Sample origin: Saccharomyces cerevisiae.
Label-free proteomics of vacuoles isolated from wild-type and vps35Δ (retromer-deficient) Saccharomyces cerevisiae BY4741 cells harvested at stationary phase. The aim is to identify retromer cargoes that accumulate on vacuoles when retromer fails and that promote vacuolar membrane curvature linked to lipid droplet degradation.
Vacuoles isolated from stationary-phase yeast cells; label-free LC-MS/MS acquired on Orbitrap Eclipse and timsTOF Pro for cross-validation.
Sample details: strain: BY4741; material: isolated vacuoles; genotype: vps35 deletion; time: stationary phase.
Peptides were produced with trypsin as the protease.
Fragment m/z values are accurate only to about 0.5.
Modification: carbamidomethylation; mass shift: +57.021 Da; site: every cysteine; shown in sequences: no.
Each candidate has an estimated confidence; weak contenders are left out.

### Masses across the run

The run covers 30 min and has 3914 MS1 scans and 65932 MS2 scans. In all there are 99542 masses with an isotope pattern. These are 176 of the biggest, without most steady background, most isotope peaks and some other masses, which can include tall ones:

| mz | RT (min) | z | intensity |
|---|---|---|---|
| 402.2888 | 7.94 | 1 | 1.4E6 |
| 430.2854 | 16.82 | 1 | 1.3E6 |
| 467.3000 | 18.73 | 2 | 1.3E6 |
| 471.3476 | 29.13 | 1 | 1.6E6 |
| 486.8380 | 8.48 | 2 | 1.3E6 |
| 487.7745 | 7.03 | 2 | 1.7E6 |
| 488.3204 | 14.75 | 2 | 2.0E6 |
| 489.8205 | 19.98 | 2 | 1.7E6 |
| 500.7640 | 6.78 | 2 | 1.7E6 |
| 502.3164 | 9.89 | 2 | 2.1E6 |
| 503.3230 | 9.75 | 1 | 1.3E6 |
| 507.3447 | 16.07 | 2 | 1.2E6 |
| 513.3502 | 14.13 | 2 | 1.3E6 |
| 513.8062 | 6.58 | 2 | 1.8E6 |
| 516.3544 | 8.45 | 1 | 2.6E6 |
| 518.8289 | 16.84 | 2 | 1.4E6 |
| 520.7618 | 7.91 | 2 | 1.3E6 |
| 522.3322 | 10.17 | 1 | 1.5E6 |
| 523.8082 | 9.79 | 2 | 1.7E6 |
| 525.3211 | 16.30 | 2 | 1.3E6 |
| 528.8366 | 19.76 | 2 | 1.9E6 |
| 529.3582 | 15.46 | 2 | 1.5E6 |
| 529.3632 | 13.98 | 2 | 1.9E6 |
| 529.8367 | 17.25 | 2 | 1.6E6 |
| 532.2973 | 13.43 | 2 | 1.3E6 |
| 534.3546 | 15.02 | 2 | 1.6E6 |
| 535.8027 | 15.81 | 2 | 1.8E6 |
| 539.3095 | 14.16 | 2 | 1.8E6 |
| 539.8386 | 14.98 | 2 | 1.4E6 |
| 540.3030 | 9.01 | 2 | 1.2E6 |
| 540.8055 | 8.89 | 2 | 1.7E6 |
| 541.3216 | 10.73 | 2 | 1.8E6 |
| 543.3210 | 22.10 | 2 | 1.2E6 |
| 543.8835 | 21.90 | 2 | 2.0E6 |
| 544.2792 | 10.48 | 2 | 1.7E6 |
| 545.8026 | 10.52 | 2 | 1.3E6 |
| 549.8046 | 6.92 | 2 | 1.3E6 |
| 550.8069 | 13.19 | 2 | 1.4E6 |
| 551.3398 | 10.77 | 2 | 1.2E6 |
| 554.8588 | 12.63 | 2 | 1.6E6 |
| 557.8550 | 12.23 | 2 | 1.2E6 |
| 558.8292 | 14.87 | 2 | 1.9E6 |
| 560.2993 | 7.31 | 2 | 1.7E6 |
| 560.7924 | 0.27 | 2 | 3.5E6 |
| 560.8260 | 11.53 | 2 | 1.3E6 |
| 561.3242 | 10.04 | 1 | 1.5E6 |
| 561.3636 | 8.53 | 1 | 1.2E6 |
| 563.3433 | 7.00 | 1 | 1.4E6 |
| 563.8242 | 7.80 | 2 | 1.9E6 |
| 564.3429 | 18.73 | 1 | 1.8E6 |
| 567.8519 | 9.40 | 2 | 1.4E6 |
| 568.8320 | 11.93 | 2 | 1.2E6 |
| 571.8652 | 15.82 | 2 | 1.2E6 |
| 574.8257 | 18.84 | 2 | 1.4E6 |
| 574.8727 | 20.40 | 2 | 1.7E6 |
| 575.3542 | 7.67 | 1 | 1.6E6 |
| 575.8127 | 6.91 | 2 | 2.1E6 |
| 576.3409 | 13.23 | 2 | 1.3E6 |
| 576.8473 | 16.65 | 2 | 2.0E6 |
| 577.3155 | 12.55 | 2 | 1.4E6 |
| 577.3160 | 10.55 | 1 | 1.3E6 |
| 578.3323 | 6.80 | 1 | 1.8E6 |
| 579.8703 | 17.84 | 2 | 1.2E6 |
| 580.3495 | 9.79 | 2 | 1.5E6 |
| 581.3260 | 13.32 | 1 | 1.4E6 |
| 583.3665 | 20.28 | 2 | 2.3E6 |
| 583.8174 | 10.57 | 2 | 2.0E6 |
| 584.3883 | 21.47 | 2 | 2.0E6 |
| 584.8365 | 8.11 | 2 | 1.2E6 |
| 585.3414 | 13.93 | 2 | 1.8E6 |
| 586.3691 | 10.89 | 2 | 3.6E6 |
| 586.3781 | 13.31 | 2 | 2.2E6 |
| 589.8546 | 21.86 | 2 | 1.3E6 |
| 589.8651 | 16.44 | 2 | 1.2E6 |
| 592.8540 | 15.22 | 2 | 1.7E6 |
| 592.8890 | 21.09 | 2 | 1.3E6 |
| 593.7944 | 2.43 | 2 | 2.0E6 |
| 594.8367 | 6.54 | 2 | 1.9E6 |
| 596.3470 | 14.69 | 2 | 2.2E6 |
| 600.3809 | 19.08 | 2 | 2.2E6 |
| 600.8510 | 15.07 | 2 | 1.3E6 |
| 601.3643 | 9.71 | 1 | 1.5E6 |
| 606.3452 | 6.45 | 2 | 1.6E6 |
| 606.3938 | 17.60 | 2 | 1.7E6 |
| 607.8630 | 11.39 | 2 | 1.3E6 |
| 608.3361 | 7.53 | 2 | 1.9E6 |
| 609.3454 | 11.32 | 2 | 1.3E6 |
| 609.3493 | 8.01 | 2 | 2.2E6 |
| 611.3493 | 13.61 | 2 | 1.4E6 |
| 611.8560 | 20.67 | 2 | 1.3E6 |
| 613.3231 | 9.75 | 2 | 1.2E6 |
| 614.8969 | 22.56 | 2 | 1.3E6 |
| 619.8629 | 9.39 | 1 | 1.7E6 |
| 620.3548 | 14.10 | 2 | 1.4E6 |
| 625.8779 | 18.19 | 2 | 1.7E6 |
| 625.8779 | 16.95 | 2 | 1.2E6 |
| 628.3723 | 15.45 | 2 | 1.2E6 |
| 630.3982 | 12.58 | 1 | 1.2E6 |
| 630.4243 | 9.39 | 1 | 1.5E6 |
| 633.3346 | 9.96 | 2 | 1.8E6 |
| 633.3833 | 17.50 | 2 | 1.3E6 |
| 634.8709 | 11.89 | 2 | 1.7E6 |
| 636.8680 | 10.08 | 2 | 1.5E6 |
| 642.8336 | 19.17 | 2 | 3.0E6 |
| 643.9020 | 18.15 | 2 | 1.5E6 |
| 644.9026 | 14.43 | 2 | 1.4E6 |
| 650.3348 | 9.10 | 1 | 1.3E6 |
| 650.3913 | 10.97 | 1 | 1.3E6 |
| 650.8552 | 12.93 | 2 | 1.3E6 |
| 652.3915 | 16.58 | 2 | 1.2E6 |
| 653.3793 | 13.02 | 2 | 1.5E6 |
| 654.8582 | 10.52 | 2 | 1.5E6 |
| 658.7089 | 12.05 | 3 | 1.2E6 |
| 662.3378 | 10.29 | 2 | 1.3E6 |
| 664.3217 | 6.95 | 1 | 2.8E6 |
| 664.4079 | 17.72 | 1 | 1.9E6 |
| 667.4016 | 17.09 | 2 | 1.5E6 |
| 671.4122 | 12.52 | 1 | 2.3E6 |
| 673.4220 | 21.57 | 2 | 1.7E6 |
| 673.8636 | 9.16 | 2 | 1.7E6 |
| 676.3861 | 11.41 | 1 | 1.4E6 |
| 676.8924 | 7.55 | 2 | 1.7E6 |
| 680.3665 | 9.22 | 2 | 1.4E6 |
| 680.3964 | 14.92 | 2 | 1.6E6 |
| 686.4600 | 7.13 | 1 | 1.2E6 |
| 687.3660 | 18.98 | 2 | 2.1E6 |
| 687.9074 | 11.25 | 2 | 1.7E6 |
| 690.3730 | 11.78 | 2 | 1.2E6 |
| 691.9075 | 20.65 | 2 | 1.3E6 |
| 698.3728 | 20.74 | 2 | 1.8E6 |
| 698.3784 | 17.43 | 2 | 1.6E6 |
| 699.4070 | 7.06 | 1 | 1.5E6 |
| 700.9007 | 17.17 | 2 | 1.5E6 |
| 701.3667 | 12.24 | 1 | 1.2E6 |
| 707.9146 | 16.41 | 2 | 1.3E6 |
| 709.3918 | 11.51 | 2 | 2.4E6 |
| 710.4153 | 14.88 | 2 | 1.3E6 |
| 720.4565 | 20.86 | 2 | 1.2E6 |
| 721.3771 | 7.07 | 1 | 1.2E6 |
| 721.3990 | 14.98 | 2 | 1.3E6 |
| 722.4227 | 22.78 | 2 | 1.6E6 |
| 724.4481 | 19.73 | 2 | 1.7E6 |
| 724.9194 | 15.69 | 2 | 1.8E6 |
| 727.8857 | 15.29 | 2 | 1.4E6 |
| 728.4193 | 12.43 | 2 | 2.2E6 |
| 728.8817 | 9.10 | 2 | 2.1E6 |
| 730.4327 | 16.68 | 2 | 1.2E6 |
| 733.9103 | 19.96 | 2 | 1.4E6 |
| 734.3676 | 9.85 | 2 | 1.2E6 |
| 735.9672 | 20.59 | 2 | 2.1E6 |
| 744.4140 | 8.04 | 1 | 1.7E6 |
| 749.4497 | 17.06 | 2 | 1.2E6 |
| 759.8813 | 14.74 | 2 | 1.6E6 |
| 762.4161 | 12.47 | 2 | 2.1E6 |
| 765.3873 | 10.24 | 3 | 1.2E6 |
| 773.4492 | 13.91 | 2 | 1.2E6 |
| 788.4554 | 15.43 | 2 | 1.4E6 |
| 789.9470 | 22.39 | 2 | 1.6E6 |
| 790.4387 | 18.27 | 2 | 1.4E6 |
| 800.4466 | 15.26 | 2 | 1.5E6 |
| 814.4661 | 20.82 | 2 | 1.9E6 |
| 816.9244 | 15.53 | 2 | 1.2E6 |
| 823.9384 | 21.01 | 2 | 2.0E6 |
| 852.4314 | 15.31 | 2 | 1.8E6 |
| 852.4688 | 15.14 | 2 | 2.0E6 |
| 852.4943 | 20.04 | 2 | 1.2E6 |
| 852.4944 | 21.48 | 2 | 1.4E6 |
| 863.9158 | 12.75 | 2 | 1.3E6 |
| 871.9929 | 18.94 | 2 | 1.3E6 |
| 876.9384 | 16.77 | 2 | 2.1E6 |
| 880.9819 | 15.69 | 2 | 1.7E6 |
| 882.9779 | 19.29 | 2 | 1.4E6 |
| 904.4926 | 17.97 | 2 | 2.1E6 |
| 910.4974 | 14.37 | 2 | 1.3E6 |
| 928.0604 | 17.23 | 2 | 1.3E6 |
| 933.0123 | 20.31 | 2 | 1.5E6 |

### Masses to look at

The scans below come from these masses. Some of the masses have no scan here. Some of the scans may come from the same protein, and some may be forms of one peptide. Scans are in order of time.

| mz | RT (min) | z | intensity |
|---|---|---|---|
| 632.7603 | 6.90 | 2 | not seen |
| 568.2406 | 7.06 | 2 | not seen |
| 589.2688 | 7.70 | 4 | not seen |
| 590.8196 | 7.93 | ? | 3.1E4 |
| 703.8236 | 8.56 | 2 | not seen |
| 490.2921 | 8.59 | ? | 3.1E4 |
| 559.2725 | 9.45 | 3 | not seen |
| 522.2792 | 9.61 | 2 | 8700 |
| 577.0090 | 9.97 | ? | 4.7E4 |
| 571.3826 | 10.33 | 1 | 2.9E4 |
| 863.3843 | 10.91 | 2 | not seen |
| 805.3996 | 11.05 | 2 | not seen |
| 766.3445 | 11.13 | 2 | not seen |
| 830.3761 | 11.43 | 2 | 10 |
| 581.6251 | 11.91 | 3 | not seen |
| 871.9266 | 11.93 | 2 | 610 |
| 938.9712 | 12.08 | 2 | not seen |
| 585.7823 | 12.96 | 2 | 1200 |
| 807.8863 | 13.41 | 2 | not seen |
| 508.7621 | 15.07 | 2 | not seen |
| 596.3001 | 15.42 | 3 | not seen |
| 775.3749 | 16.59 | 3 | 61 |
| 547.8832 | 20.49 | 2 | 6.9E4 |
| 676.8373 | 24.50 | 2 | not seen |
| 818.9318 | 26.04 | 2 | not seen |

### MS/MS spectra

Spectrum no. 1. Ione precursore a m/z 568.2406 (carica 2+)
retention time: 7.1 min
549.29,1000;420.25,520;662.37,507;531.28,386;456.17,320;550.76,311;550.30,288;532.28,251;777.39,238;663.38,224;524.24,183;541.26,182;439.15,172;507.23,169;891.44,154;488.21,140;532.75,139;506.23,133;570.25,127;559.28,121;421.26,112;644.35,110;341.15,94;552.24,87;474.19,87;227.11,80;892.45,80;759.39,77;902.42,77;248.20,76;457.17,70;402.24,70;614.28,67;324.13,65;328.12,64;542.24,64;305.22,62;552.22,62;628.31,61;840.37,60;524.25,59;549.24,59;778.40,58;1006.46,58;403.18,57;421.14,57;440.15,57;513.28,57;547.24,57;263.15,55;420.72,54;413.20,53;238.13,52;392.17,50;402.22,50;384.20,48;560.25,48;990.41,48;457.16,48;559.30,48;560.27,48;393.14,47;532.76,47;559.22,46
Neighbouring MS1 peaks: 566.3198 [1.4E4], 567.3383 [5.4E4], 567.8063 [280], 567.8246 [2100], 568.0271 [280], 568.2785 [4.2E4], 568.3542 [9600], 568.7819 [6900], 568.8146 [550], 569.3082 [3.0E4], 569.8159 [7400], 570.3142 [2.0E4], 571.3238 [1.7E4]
Sequence: EDNDLEDGTK
Assignment confidence: confident, 99%
From: Valine amino-acid permease (BAP3, P41815)
Labelled peaks: b2-H2O 227.11 | y2 248.20 | y3 305.22 | b3-H2O 341.15 | y4-H2O 402.24 | y4 420.25 | b4-H2O 456.17 | b4 474.19 | y5 549.29 | y5 isotope 550.30 | b5-NH3 570.25 | y6-H2O 644.35 | y6 662.37 | y6 isotope 663.38 | y7-H2O 759.39 | y7 777.39 | y7 isotope 778.40 | y8 891.44 | y8 isotope 892.45 | y9 1006.46

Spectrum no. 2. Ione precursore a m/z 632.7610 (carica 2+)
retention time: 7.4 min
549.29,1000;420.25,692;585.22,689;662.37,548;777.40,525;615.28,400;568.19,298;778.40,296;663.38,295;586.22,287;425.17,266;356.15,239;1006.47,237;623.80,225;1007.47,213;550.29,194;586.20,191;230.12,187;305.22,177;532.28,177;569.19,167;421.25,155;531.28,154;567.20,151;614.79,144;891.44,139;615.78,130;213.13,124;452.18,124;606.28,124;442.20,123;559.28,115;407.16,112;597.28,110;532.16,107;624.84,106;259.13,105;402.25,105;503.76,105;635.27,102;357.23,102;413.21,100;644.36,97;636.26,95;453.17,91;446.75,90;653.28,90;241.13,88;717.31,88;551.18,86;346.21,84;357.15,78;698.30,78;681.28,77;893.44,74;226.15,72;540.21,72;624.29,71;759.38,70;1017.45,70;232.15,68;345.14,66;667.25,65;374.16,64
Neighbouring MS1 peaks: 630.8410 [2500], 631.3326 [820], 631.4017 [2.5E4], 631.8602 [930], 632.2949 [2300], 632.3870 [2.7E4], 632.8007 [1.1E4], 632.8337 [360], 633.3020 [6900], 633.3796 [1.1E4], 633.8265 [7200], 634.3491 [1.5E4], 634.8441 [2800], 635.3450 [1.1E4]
Compared with scan 1, this peptide measures about 129.04 Da heavier. The peaks in common include that scan's y3, y4, y5, y6, y7, y8 and y9.
Sequence: EEDNDLEDGTK
Assignment confidence: confident, 99%
From: Valine amino-acid permease (BAP3, P41815)
Labelled peaks: b2-H2O 241.13 | b2 259.13 | y3 305.22 | a3 346.21 | b3-H2O 356.15 | b3 374.16 | y4-H2O 402.25 | y4 420.25 | y4 isotope 421.25 | y9++ 503.76 | y5-H2O 531.28 | y5-NH3 532.28 | y5 549.29 | y5 isotope 550.29 | b5-H2O 585.22 | p-H2O++ 623.80 | y6-H2O 644.36 | y6 662.37 | y6 isotope 663.38 | b6-H2O 698.30 | y7-H2O 759.38 | y7 777.40 | y7 isotope 778.40 | y8 891.44 | y9 1006.47 | b9 1017.45

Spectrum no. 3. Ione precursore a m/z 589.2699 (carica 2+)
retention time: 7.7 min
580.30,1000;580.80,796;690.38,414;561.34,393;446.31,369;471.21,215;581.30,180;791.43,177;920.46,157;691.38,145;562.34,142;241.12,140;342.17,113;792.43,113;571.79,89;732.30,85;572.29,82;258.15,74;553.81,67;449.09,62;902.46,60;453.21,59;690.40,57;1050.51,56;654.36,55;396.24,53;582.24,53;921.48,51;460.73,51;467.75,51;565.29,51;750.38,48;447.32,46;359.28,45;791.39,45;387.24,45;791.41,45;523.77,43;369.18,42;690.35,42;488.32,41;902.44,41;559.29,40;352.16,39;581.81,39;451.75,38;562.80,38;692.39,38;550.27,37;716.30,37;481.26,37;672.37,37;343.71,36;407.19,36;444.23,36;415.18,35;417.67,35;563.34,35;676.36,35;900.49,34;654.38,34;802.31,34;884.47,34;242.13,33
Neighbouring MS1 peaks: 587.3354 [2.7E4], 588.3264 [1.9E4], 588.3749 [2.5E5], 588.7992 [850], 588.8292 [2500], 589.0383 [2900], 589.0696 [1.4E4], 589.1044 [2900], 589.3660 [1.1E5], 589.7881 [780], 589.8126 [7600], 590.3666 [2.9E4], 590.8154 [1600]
Sequence: QEETEDSALR
Assignment confidence: confident, 99%
From: Lysophospholipase NTE1 (NTE1, Q04958)
Labelled peaks: b2-NH3 241.12 | b2 258.15 | y3-NH3 342.17 | b3-H2O 369.18 | b3 387.24 | y7++ 396.24 | y4 446.31 | y4 isotope 447.32 | y8++ 460.73 | b4-NH3 471.21 | b4 488.32 | y5 561.34 | y5 isotope 562.34 | p-H2O++ 580.30 | y6-H2O 672.37 | y6 690.38 | b6 732.30 | y7 791.43 | y7 isotope 792.43 | b7-NH3 802.31 | y8-H2O 902.46 | y8 920.46 | y8 isotope 921.48

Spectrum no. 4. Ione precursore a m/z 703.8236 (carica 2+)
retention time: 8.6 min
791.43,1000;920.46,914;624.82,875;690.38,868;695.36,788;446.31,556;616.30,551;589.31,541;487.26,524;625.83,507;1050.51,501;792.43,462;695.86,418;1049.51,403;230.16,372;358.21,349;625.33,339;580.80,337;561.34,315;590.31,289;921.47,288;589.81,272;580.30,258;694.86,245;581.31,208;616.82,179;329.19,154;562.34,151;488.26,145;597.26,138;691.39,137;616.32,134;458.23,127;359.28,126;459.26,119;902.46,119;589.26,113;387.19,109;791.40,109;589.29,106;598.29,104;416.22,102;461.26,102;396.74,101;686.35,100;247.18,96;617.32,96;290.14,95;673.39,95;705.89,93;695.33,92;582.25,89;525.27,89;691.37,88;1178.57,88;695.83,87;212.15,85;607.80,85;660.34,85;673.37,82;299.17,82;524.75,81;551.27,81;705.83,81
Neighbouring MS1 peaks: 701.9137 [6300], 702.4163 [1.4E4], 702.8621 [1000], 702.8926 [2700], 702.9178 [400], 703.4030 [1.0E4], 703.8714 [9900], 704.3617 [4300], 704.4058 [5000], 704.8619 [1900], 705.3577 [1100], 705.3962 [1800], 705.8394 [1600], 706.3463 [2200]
Compared with scan 3, this peptide measures about 229.11 Da heavier. The peaks in common include that scan's y4, y5, y6, y7 and y8. Moved by the same mass: that scan's b2 to 487.26 (b5 here), b3 to 616.30 (b6 here).
Sequence: SAAQEETEDSALR
Assignment confidence: confident, 99%
From: Lysophospholipase NTE1 (NTE1, Q04958)
Labelled peaks: b3-H2O 212.15 | b3 230.16 | b4 358.21 | y3 359.28 | y4 446.31 | b5 487.26 | b5 isotope 488.26 | y9++ 525.27 | y5 561.34 | y5 isotope 562.34 | y10++ 589.31 | b6 616.30 | y11++ 624.82 | y12++ 660.34 | y6-NH3 673.39 | y6 690.38 | y6 isotope 691.37 | p-H2O++ 694.86 | y7 791.43 | y7 isotope 792.43 | y8-H2O 902.46 | y8 920.46 | y8 isotope 921.47 | y9 1049.51

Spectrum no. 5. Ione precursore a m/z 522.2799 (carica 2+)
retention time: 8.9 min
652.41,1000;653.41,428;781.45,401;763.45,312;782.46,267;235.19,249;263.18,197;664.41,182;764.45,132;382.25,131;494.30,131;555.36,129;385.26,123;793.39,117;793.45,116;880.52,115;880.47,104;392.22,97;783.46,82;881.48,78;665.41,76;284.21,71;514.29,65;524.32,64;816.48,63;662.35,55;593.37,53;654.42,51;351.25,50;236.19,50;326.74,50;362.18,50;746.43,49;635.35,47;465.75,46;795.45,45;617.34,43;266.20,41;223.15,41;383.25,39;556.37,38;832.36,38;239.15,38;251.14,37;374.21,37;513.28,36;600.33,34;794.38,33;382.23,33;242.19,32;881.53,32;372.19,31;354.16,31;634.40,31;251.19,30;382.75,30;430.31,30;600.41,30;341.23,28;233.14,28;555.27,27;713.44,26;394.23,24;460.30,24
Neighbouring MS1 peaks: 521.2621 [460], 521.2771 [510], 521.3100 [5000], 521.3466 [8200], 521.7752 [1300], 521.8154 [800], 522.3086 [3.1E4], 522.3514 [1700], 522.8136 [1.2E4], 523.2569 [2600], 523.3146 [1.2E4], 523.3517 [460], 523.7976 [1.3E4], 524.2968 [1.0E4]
Sequence: YVEPGLTHK
Assignment confidence: confident, 99%
From: Lysophospholipase NTE1 (NTE1, Q04958)
Labelled peaks: a2 235.19 | b2 263.18 | y2-H2O 266.20 | y2 284.21 | b3-H2O 374.21 | y7-H2O++ 382.25 | y3 385.26 | b3 392.22 | y5 555.36 | y5 isotope 556.37 | y6-H2O 634.40 | y6-NH3 635.35 | y6 652.41 | y6 isotope 653.41 | y7-H2O 763.45 | y7 781.45 | y8 880.52 | y8 isotope 881.48

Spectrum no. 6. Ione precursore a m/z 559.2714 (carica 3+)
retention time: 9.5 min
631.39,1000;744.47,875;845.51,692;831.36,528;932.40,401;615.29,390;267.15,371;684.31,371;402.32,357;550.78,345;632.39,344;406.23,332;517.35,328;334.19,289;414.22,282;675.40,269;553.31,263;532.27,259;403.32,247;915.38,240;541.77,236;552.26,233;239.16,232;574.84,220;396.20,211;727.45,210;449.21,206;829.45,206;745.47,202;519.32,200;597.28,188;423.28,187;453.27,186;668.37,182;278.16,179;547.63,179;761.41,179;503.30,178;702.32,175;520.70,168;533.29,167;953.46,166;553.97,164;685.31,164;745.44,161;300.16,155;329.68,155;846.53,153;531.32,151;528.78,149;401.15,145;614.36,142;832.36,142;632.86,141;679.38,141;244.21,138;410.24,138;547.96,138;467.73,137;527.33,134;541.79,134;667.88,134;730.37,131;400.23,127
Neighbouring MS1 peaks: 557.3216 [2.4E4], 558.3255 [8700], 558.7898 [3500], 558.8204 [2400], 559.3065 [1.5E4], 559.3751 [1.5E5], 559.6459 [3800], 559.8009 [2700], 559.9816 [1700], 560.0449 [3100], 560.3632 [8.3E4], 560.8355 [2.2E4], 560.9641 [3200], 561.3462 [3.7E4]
Sequence: HEFNSSETLNDVRK
Assignment confidence: confident, 99%
From: UBX domain-containing protein 7 (UBX7, P38349)
Labelled peaks: a2 239.16 | b2 267.15 | b3-H2O 396.20 | y3 402.32 | b3 414.22 | y7++ 423.28 | y4 517.35 | y9++ 531.32 | p-H2O+++ 553.31 | y10++ 574.84 | b5-H2O 597.28 | y5-NH3 614.36 | b5 615.29 | y5 631.39 | y5 isotope 632.39 | b6-H2O 684.31 | b6 702.32 | y6-NH3 727.45 | y6 744.47 | y6 isotope 745.44 | b7 831.36 | b7 isotope 832.36 | y7 845.51 | y7 isotope 846.53 | b8 932.40

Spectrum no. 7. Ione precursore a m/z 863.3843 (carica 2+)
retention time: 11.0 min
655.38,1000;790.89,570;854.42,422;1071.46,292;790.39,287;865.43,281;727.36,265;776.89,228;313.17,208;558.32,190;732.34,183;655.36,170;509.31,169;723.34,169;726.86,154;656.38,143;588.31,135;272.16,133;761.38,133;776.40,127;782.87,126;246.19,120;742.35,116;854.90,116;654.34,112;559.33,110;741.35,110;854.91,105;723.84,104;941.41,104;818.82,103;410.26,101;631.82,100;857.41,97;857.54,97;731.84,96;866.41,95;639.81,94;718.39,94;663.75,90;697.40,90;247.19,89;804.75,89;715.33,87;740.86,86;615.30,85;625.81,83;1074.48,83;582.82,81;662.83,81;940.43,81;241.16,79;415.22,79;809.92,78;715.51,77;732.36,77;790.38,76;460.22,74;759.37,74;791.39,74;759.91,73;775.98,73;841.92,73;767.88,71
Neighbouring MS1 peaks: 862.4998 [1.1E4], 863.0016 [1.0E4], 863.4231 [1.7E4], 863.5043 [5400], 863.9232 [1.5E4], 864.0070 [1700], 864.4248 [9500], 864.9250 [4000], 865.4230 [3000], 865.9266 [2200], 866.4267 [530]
Sequence: WSGENTQHMPPSQVQ
Assignment confidence: confident, 99%
From: Uncharacterized transporter YBR287W (YBR287W, P38355)
Labelled peaks: y2 or a2 246.19 | b3-H2O 313.17 | b4 460.22 | y5 558.32 | y6 655.38 | y6 isotope 656.38 | y13++ 726.86 | b14++ 790.38 | p-H2O++ 854.42 | b8 940.43 | b9 1071.46

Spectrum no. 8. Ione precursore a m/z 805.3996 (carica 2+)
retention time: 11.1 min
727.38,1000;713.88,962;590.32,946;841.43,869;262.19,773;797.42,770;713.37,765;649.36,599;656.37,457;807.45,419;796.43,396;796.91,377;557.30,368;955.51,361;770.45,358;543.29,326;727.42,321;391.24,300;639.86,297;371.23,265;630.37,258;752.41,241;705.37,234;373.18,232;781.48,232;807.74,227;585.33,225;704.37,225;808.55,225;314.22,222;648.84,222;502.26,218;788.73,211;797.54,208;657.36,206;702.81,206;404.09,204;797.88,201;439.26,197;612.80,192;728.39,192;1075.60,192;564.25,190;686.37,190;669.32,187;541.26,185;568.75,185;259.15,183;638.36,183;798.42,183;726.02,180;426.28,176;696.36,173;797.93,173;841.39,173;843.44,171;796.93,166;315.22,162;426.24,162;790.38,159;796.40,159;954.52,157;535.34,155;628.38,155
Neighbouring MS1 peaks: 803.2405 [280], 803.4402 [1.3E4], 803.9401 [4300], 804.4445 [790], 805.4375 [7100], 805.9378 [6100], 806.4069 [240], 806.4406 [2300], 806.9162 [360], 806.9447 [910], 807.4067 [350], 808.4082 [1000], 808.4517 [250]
Sequence: AIEQDVINHAQESR
Assignment confidence: confident, 99%
From: Uncharacterized protein YHR097C (YHR097C, P38809)
Labelled peaks: y2 262.19 | b3 314.22 | y3-H2O 373.18 | y3 391.24 | y4-NH3 502.26 | b5 557.30 | y5 590.32 | a6 628.38 | b6-H2O 638.36 | y11++ 648.84 | b6 656.37 | b6 isotope 657.36 | y12++ 713.37 | y6 727.38 | b7-NH3 752.41 | p-H2O++ 796.43 | y7 841.43 | y8 954.52

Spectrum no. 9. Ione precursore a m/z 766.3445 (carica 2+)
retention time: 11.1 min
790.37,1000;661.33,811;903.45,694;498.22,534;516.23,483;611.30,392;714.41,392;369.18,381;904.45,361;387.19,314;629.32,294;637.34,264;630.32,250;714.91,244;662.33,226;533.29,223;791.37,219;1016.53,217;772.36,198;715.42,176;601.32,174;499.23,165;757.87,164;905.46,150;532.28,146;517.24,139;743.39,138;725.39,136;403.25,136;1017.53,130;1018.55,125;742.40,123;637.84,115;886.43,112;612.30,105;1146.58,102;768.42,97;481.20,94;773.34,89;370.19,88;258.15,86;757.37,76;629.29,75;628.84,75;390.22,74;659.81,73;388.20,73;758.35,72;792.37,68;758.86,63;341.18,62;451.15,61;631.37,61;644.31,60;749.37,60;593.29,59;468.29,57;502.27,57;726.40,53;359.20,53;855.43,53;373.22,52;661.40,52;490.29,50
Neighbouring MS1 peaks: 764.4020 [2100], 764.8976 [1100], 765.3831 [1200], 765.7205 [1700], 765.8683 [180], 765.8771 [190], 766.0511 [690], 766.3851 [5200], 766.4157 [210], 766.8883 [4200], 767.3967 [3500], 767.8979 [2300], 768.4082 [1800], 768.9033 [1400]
Sequence: EEQELLEEENNR
Assignment confidence: confident, 99%
From: Uncharacterized transporter YBR287W (YBR287W, P38355)
Labelled peaks: a3 359.20 | b3-H2O 369.18 | b3 387.19 | b3 isotope 388.20 | y3 403.25 | b4-H2O 498.22 | b4 516.23 | b4 isotope 517.24 | y4 532.28 | a5 601.32 | b5-H2O 611.30 | b5 629.32 | y10++ 637.34 | y5-NH3 644.31 | y5 661.33 | b6-NH3 725.39 | b6-NH3 isotope 726.40 | b6 742.40 | p-H2O++ 757.37 | y6-H2O 772.36 | y6 790.37 | y6 isotope 791.37 | y7-NH3 886.43 | y7 903.45 | y7 isotope 904.45 | y8 1016.53 | y8 isotope 1017.53

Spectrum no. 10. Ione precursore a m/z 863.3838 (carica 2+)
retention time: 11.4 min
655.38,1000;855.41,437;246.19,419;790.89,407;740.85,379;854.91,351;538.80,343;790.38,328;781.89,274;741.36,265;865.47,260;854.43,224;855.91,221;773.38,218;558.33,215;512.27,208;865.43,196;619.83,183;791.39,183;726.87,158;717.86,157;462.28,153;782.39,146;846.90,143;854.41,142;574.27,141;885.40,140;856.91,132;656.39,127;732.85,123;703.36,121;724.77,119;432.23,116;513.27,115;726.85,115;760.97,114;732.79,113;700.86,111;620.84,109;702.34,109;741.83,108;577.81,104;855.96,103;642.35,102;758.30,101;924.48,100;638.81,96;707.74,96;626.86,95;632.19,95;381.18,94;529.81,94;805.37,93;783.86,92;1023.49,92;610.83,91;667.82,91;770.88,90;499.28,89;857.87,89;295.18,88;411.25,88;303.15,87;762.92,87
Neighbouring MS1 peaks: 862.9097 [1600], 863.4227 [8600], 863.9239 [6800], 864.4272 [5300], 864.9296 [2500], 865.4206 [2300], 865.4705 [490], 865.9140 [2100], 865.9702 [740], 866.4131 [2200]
The same precursor as scan 7 and at about the same time. Recurring here: that scan's b14++, y5, y6 and y13++.
Sequence: WSGENTQHMPPSQVQ
Assignment confidence: probable, 95%
From: Uncharacterized transporter YBR287W (YBR287W, P38355)
Labelled peaks: y2 or a2 246.19 | a3 303.15 | a4 432.23 | y5 558.33 | b5 574.27 | y6 655.38 | y6 isotope 656.39 | y13++ 726.87 | b13++ 740.85 | b14++ 790.38 | p-H2O++ 854.43

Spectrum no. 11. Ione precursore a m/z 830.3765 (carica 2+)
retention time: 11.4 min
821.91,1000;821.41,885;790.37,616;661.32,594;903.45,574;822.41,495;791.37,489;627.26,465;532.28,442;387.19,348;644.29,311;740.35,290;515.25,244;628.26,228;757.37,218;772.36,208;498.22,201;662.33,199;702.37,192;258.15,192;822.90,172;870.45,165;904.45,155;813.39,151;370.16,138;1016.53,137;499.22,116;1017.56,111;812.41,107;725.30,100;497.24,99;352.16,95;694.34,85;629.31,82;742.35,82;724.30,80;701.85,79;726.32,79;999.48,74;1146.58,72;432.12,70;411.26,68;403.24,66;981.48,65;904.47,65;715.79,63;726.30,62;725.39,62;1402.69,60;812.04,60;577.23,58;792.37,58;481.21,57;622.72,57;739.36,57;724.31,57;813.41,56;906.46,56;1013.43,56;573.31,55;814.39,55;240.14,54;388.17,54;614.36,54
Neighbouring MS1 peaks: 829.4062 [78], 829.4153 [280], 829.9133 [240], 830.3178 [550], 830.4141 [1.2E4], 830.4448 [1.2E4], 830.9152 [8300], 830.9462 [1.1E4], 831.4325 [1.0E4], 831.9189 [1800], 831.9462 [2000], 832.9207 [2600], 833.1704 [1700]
Compared with scan 9, this peptide measures about 128.06 Da heavier. Shared peaks include scan 9's y3, y4, y5, y6, y7 and y8. Shifted by that mass, divided by the ion's charge: scan 9's b3 to 515.25 (b4 here), b4 to 644.29 (b5 here), b5 to 757.37 (b6 here), b6 to 870.45 (b7 here), y10++ to 701.85 (y11++ here).
Sequence: QEEQELLEEENNR
Assignment confidence: confident, 99%
From: Uncharacterized transporter YBR287W (YBR287W, P38355)
Labelled peaks: b2-H2O 240.14 | b2 258.15 | b3-NH3 370.16 | b3 387.19 | b3 isotope 388.17 | y3 403.24 | b4-H2O 497.24 | b4-NH3 498.22 | b4 515.25 | y4 532.28 | y9++ 573.31 | b5-NH3 627.26 | b5-NH3 isotope 628.26 | b5 644.29 | y5 661.32 | y5 isotope 662.33 | y11++ 701.85 | b6-H2O 739.36 | b6-NH3 740.35 | b6 757.37 | y6-H2O 772.36 | y6 790.37 | p-H2O++ 821.41 | b7 870.45 | y7 903.45 | y7 isotope 904.45 | b8-H2O 981.48 | y8 1016.53 | y8 isotope 1017.56 | y11 1402.69

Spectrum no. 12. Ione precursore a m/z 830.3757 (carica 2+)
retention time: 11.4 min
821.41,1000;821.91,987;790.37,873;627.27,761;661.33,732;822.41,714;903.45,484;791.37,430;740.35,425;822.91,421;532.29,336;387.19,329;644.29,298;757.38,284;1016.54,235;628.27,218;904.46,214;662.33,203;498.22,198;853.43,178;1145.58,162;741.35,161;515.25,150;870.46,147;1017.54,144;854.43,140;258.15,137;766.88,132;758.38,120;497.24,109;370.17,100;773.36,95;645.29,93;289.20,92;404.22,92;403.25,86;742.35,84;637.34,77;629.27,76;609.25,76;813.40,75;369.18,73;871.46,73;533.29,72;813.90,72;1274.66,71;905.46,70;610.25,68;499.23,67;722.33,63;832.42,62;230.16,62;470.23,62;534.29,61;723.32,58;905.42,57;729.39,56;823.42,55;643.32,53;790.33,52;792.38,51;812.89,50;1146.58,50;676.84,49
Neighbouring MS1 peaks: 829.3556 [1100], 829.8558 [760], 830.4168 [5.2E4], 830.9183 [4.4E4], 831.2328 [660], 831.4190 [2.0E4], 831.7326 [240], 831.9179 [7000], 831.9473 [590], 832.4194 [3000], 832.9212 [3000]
The same precursor as scan 11 and at about the same time. Recurring here: scan 11's b6, b7, y3, y4, y5, y6, y7 and y8.
Sequence: QEEQELLEEENNR
Assignment confidence: confident, 99%
From: Uncharacterized transporter YBR287W (YBR287W, P38355)
Labelled peaks: a2 230.16 | b2 258.15 | y2 289.20 | b3-H2O 369.18 | b3-NH3 370.17 | b3 387.19 | y3 403.25 | b4-H2O 497.24 | b4-NH3 498.22 | b4-NH3 isotope 499.23 | b4 515.25 | y4 532.29 | y4 isotope 533.29 | b5-NH3 627.27 | b5-NH3 isotope 628.27 | y10++ 637.34 | y5-H2O 643.32 | b5 644.29 | b5 isotope 645.29 | y5 661.33 | y5 isotope 662.33 | a6 729.39 | b6-NH3 740.35 | b6-NH3 isotope 741.35 | b6 757.38 | b6 isotope 758.38 | y6-NH3 773.36 | y6 790.37 | y6 isotope 791.37 | p-H2O++ 821.41 | b7-NH3 853.43 | b7 870.46 | b7 isotope 871.46 | y7 903.45 | y7 isotope 904.46 | y8 1016.54 | y8 isotope 1017.54 | y9 1145.58 | y9 isotope 1146.58

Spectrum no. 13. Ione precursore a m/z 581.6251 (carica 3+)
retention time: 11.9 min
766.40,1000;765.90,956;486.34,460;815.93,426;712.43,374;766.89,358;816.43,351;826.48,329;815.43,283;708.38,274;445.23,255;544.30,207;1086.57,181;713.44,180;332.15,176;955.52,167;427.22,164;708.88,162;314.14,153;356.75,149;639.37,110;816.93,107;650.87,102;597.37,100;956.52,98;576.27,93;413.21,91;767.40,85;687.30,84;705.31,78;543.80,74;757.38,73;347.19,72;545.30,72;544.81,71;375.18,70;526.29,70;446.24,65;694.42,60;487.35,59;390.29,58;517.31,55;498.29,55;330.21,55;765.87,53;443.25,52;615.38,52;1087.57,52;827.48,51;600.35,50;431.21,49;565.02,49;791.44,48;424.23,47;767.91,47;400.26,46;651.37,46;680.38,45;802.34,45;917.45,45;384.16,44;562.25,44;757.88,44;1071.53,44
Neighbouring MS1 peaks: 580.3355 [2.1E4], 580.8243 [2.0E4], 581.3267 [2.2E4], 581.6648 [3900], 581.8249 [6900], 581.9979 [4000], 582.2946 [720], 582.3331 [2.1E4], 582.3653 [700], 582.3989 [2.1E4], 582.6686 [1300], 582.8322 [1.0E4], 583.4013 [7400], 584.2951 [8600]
Sequence: IVDDTIMENPEPNKK
Assignment confidence: confident, 99%
From: Cohesin subunit SCC3 (IRR1, P40541)
Labelled peaks: y6++ 356.75 | b4 443.25 | y4 486.34 | y4 isotope 487.35 | b5-H2O 526.29 | y9++ 543.80 | b5 544.30 | y5-H2O 597.37 | y10++ 600.35 | y5 615.38 | b6-H2O 639.37 | y11++ 650.87 | y6-H2O 694.42 | y12++ 708.38 | y6 712.43 | y6 isotope 713.44 | y13++ 765.90 | y14++ 815.43 | y7 826.48 | y7 isotope 827.48 | b8 917.45 | y8 955.52 | y8 isotope 956.52 | y9 1086.57 | y9 isotope 1087.57

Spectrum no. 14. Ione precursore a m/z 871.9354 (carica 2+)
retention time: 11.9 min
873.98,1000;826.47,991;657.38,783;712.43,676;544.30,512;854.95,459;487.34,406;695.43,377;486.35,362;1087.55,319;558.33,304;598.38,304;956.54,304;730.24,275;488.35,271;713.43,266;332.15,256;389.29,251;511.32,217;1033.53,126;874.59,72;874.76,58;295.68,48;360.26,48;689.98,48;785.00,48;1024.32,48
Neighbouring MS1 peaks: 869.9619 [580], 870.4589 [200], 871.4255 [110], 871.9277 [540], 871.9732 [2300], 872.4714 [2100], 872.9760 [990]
The same neutral mass as scan 13, in a different charge state and at about the same time. Recurring here: scan 13's b5, y4, y6 and y7.
Sequence: IVDDTIMENPEPNKK
Assignment confidence: probable, 90%
From: Cohesin subunit SCC3 (IRR1, P40541)
Labelled peaks: y3 389.29 | y4 486.35 | b5 544.30 | y5-NH3 598.38 | b6 657.38 | y6-NH3 695.43 | y6 712.43 | y6 isotope 713.43 | y7 826.47

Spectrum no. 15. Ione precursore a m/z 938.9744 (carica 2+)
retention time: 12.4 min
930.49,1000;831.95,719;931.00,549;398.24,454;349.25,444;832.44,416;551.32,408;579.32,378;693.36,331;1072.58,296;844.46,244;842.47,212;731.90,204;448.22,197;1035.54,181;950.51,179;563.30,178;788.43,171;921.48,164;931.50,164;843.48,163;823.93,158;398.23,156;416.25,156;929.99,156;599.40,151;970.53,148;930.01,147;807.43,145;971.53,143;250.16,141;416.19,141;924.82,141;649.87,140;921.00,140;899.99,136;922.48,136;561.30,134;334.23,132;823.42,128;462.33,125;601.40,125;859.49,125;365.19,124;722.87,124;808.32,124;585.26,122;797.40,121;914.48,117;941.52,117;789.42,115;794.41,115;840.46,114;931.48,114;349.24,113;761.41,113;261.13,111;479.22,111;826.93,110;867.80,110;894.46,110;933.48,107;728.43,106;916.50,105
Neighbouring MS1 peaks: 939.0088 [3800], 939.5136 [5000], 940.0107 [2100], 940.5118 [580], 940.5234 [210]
Sequence: TLSNYNLTQNEHLTTK
Assignment confidence: confident, 99%
From: Nucleoporin NUP133 (NUP133, P36161)
Labelled peaks: y3 349.25 | b4-H2O 398.24 | b4 416.25 | y4 462.33 | a5 551.32 | b5-H2O 561.30 | b5 579.32 | y5 599.40 | y11++ 649.87 | b6 693.36 | y6 728.43 | b7-H2O 788.43 | y14++ 831.95 | y7 842.47 | p-H2O++ 929.99 | y8 970.53 | b9 1035.54

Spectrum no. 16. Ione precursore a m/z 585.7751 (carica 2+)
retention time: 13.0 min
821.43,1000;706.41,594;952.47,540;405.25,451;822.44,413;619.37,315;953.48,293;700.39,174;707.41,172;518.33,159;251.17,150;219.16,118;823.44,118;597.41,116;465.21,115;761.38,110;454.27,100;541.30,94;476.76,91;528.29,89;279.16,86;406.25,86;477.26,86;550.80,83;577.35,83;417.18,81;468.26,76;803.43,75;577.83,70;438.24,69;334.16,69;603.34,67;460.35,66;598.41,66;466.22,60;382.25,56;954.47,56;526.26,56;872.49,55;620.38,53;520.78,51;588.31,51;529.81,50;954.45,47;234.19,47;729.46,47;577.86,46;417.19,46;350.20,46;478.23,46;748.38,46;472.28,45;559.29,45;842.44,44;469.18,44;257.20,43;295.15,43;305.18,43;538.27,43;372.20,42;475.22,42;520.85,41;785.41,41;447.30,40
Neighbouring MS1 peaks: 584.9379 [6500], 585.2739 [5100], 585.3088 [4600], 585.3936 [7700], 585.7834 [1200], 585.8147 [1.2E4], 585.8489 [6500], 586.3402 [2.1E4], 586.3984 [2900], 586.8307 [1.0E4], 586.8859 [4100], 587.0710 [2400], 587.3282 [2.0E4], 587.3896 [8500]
Sequence: AFMDSTIGNSK
Assignment confidence: confident, 99%
From: Cohesin subunit SCC3 (IRR1, P40541)
Labelled peaks: b2 219.16 | y2 234.19 | b3 350.20 | y4 405.25 | y4 isotope 406.25 | b4-H2O 447.30 | b4 465.21 | y9++ 476.76 | y5 518.33 | y10-H2O++ 541.30 | y6 619.37 | y6 isotope 620.38 | y7 706.41 | y7 isotope 707.41 | b7-H2O 748.38 | y8-H2O 803.43 | y8 821.43 | y8 isotope 822.44 | b8 823.44 | y9 952.47 | y9 isotope 953.48

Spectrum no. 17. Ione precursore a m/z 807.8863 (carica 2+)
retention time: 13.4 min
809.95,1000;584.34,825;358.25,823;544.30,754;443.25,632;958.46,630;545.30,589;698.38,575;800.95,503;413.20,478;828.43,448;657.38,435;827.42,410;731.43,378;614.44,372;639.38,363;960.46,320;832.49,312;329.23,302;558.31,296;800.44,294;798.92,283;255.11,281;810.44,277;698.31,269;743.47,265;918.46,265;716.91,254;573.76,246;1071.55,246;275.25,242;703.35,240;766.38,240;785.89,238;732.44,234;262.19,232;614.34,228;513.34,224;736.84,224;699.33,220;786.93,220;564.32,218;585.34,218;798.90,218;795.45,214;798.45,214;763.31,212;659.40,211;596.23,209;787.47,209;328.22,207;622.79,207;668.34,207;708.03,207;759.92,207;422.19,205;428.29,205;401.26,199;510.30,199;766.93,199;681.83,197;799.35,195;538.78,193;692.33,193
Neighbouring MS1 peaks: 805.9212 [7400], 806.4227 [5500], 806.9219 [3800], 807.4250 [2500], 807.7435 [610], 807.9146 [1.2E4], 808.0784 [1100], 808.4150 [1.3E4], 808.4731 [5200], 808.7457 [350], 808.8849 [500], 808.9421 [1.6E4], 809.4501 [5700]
Relative to scan 13, the neutral mass is about 128.10 Da lighter. Shared peaks include that scan's b4 and b5. Shifted by that mass: that scan's y4 to 358.25 (y3 here), y6 to 584.34 (y5 here), y7 to 698.38 (y6 here), y8 to 827.42 (y7 here), y9 to 958.46 (y8 here).
Sequence: IVDDTIMENPEPNK
Assignment confidence: confident, 99%
From: Cohesin subunit SCC3 (IRR1, P40541)
Labelled peaks: b3 328.22 | y3 358.25 | b4 443.25 | b5 544.30 | y5 584.34 | y5 isotope 585.34 | b6-H2O 639.38 | b6 657.38 | y6 698.38 | y6 isotope 699.33 | p-H2O++ 798.92 | y7-NH3 810.44 | y7 827.42 | y8 958.46 | y9 1071.55

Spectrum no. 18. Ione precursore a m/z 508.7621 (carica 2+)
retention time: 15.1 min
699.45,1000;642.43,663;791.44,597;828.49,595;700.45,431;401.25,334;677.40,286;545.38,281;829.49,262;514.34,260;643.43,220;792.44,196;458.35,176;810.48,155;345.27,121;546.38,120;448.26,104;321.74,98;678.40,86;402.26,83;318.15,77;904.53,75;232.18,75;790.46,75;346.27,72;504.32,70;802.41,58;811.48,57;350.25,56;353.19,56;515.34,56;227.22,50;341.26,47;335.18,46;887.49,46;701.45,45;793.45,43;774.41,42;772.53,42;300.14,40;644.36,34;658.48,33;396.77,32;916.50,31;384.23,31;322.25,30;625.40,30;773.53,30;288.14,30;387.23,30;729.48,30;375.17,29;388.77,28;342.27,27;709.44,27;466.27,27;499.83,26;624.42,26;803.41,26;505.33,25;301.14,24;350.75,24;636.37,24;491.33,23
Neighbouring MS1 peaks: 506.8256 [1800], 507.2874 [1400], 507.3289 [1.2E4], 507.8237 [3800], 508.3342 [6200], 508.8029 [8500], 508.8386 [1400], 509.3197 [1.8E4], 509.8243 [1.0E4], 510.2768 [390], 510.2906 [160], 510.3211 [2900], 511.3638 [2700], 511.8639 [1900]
Sequence: GMEGPSLLGR
Assignment confidence: confident, 99%
From: UBX domain-containing protein 7 (UBX7, P38349)
Labelled peaks: y2 232.18 | b3-H2O 300.14 | b3 318.15 | y6++ 321.74 | y3 345.27 | y7++ 350.25 | b4 375.17 | y4 458.35 | y5 545.38 | y5 isotope 546.38 | y6-H2O 624.42 | y6-NH3 625.40 | y6 642.43 | y6 isotope 643.43 | y7 699.45 | y7 isotope 700.45 | y8-H2O 810.48 | y8 828.49 | y8 isotope 829.49

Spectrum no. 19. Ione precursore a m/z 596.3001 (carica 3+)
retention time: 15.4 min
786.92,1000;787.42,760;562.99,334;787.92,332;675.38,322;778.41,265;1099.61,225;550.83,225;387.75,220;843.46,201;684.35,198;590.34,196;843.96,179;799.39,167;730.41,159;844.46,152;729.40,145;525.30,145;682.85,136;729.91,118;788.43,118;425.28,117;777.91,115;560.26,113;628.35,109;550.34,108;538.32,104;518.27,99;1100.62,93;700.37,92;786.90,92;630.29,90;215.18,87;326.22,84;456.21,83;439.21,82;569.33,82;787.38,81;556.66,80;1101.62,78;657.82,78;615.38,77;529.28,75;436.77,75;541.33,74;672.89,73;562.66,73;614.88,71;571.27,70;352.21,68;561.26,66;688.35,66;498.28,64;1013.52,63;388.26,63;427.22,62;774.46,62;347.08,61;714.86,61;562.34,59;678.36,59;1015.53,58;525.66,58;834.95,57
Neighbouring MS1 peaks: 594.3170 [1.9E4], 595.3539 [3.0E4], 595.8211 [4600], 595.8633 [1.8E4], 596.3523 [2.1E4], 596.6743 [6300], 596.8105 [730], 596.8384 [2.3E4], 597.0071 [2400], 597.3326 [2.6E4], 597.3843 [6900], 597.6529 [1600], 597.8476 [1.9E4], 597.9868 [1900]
Sequence: TLDDDKPLDVHDYIK
Assignment confidence: confident, 99%
From: UBX domain-containing protein 7 (UBX7, P38349)
Labelled peaks: b2 215.18 | y6++ 387.75 | b4-H2O 427.22 | b9-H2O++ 498.28 | y13+++ 525.30 | y4 538.32 | y9-H2O++ 541.33 | y9++ 550.34 | b10++ or y14-H2O+++ 556.66 | b5 560.26 | y14+++ 562.99 | p-H2O+++ 590.34 | y5 675.38 | b12++ 682.85 | b6 688.35 | y12++ 729.40 | y6 774.46 | y13-H2O++ 777.91 | y13++ 786.92 | y14++ 843.46 | b9 1013.52 | y9 1099.61 | y9 isotope 1100.62

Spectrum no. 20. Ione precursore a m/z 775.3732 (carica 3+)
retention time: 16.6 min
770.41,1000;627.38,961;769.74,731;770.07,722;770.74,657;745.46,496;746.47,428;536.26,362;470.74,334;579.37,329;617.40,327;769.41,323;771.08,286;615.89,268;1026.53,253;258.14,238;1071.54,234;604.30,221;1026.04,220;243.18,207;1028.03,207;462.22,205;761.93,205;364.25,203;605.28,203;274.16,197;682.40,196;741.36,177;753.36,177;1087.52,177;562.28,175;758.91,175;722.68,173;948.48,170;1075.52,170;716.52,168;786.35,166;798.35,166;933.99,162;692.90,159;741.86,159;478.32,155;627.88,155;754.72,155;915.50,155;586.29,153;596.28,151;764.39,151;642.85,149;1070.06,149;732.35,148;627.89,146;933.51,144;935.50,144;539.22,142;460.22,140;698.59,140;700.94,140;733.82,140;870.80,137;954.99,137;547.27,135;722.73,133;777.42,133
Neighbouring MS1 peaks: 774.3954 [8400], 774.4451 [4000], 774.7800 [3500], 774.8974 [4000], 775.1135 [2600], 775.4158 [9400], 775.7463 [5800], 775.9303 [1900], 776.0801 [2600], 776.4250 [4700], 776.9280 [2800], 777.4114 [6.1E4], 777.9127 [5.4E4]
Compared with scan 7, the neutral mass is about 598.34 Da heavier. The peaks in common include scan 7's b4 and b9. Shifted by that mass, divided by the ion's charge: scan 7's y13++ to 1026.04 (y18++ here).
Sequence: WSGENTQHMPPSQVQSLLER
Assignment confidence: probable, 90%
From: Uncharacterized transporter YBR287W (YBR287W, P38355)
Labelled peaks: b2 274.16 | b4 460.22 | b8++ 470.74 | b9++ 536.26 | y5 617.40 | y11++ 627.38 | y12++ 692.90 | y6 745.46 | p-H2O+++ 769.74 | b7-NH3 786.35 | y18++ 1026.04 | b9 1071.54 | b19++ 1075.52

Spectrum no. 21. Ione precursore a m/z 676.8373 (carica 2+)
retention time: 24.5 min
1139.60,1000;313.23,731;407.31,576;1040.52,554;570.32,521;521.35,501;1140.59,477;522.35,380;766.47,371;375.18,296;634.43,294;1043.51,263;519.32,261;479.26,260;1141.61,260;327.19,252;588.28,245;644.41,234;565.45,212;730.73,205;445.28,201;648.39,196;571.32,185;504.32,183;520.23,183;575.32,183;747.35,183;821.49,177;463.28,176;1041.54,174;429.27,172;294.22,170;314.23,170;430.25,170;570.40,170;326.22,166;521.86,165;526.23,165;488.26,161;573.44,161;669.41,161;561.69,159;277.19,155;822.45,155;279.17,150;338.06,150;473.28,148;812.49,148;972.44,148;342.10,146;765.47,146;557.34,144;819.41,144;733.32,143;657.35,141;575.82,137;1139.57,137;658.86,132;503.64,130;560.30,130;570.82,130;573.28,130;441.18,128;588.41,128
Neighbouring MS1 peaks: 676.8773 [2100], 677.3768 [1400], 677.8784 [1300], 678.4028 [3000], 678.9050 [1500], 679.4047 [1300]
Sequence: NVVDCMINIFK
Assignment confidence: confident, 99%
From: Peroxisomal adenine nucleotide transporter 1 (ANT1, Q06497)
Labelled peaks: y2-NH3 277.19 | y2 294.22 | b3 313.23 | y3 407.31 | y7++ 463.28 | y4-NH3 504.32 | y4 521.35 | a5 560.30 | y9++ 570.32 | b5 588.28 | y5 634.43 | y6 765.47 | y8 1040.52 | y9 1139.60 | y9 isotope 1140.59

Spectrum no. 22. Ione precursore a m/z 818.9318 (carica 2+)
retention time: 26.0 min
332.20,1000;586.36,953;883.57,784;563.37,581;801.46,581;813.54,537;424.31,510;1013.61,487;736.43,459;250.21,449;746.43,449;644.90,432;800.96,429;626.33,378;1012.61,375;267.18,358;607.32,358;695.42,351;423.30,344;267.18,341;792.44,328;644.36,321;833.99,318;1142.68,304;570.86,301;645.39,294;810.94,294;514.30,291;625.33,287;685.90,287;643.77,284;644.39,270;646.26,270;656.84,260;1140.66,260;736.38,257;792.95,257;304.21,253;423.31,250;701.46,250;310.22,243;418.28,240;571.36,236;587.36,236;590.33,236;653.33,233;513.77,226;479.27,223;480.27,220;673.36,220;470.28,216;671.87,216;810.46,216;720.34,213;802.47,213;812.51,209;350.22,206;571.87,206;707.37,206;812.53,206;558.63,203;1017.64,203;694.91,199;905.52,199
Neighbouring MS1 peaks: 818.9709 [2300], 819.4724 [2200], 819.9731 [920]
Sequence: FTTFQEALLYLYK
Assignment confidence: confident, 99%
From: Peroxisomal adenine nucleotide transporter 1 (ANT1, Q06497)
Labelled peaks: y2 310.22 | b3-H2O 332.20 | b3 350.22 | y3 423.30 | b4-H2O 479.27 | y9++ 570.86 | y4 586.36 | y4 isotope 587.36 | b5-H2O 607.32 | b5 625.33 | y10++ 644.36 | y11++ 694.91 | b6-H2O 736.38 | y6 812.51 | y7 883.57 | y8 1012.61 | y9 1140.66

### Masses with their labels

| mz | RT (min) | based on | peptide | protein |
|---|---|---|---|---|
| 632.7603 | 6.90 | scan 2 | EEDNDLEDGTK | BAP3 |
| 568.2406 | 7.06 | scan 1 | EDNDLEDGTK | BAP3 |
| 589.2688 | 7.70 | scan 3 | QEETEDSALR | NTE1 |
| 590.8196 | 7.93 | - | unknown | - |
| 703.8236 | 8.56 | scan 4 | SAAQEETEDSALR | NTE1 |
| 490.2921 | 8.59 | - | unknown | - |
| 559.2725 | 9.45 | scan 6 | HEFNSSETLNDVRK | UBX7 |
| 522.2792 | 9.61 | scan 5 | YVEPGLTHK | NTE1 |
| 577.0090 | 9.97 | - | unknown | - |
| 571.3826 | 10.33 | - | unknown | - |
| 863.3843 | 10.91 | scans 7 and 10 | WSGENTQHMPPSQVQ | YBR287W |
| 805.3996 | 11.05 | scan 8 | AIEQDVINHAQESR | YHR097C |
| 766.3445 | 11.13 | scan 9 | EEQELLEEENNR | YBR287W |
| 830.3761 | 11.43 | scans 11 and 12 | QEEQELLEEENNR | YBR287W |
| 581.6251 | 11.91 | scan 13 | IVDDTIMENPEPNKK | IRR1 |
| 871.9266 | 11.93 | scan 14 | IVDDTIMENPEPNKK | IRR1 |
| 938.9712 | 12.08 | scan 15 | TLSNYNLTQNEHLTTK | NUP133 |
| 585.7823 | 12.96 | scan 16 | AFMDSTIGNSK | IRR1 |
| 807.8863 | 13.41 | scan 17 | IVDDTIMENPEPNK | IRR1 |
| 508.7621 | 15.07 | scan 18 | GMEGPSLLGR | UBX7 |
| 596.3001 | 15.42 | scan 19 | TLDDDKPLDVHDYIK | UBX7 |
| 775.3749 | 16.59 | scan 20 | WSGENTQHMPPSQVQSLLER | YBR287W |
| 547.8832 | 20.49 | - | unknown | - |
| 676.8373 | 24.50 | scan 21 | NVVDCMINIFK | ANT1 |
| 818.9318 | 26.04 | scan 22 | FTTFQEALLYLYK | ANT1 |

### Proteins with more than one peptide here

- Scans 1 and 2: 2 peptides of Valine amino-acid permease (BAP3, P41815). These scans cover residues 68-78 of its 604 residues.
- Scans 3, 4 and 5: 3 peptides of Lysophospholipase NTE1 (NTE1, Q04958). These scans cover residues 682-694 and 1258-1266 of its 1679 residues.
- Scans 6, 18 and 19: 3 peptides of UBX domain-containing protein 7 (UBX7, P38349). These scans cover residues 193-207, 231-244 and 304-313 of its 436 residues.
- Scans 7, 9, 10, 11, 12 and 20: 4 peptides of Uncharacterized transporter YBR287W (YBR287W, P38355). These scans cover residues 179-198 and 212-224 of its 427 residues.
- Scans 13, 14, 16 and 17: 3 peptides of Cohesin subunit SCC3 (IRR1, P40541). These scans cover residues 733-743 and 1058-1072 of its 1150 residues.
- Scans 21 and 22: 2 peptides of Peroxisomal adenine nucleotide transporter 1 (ANT1, Q06497). These scans cover residues 56-66 and 257-269 of its 328 residues.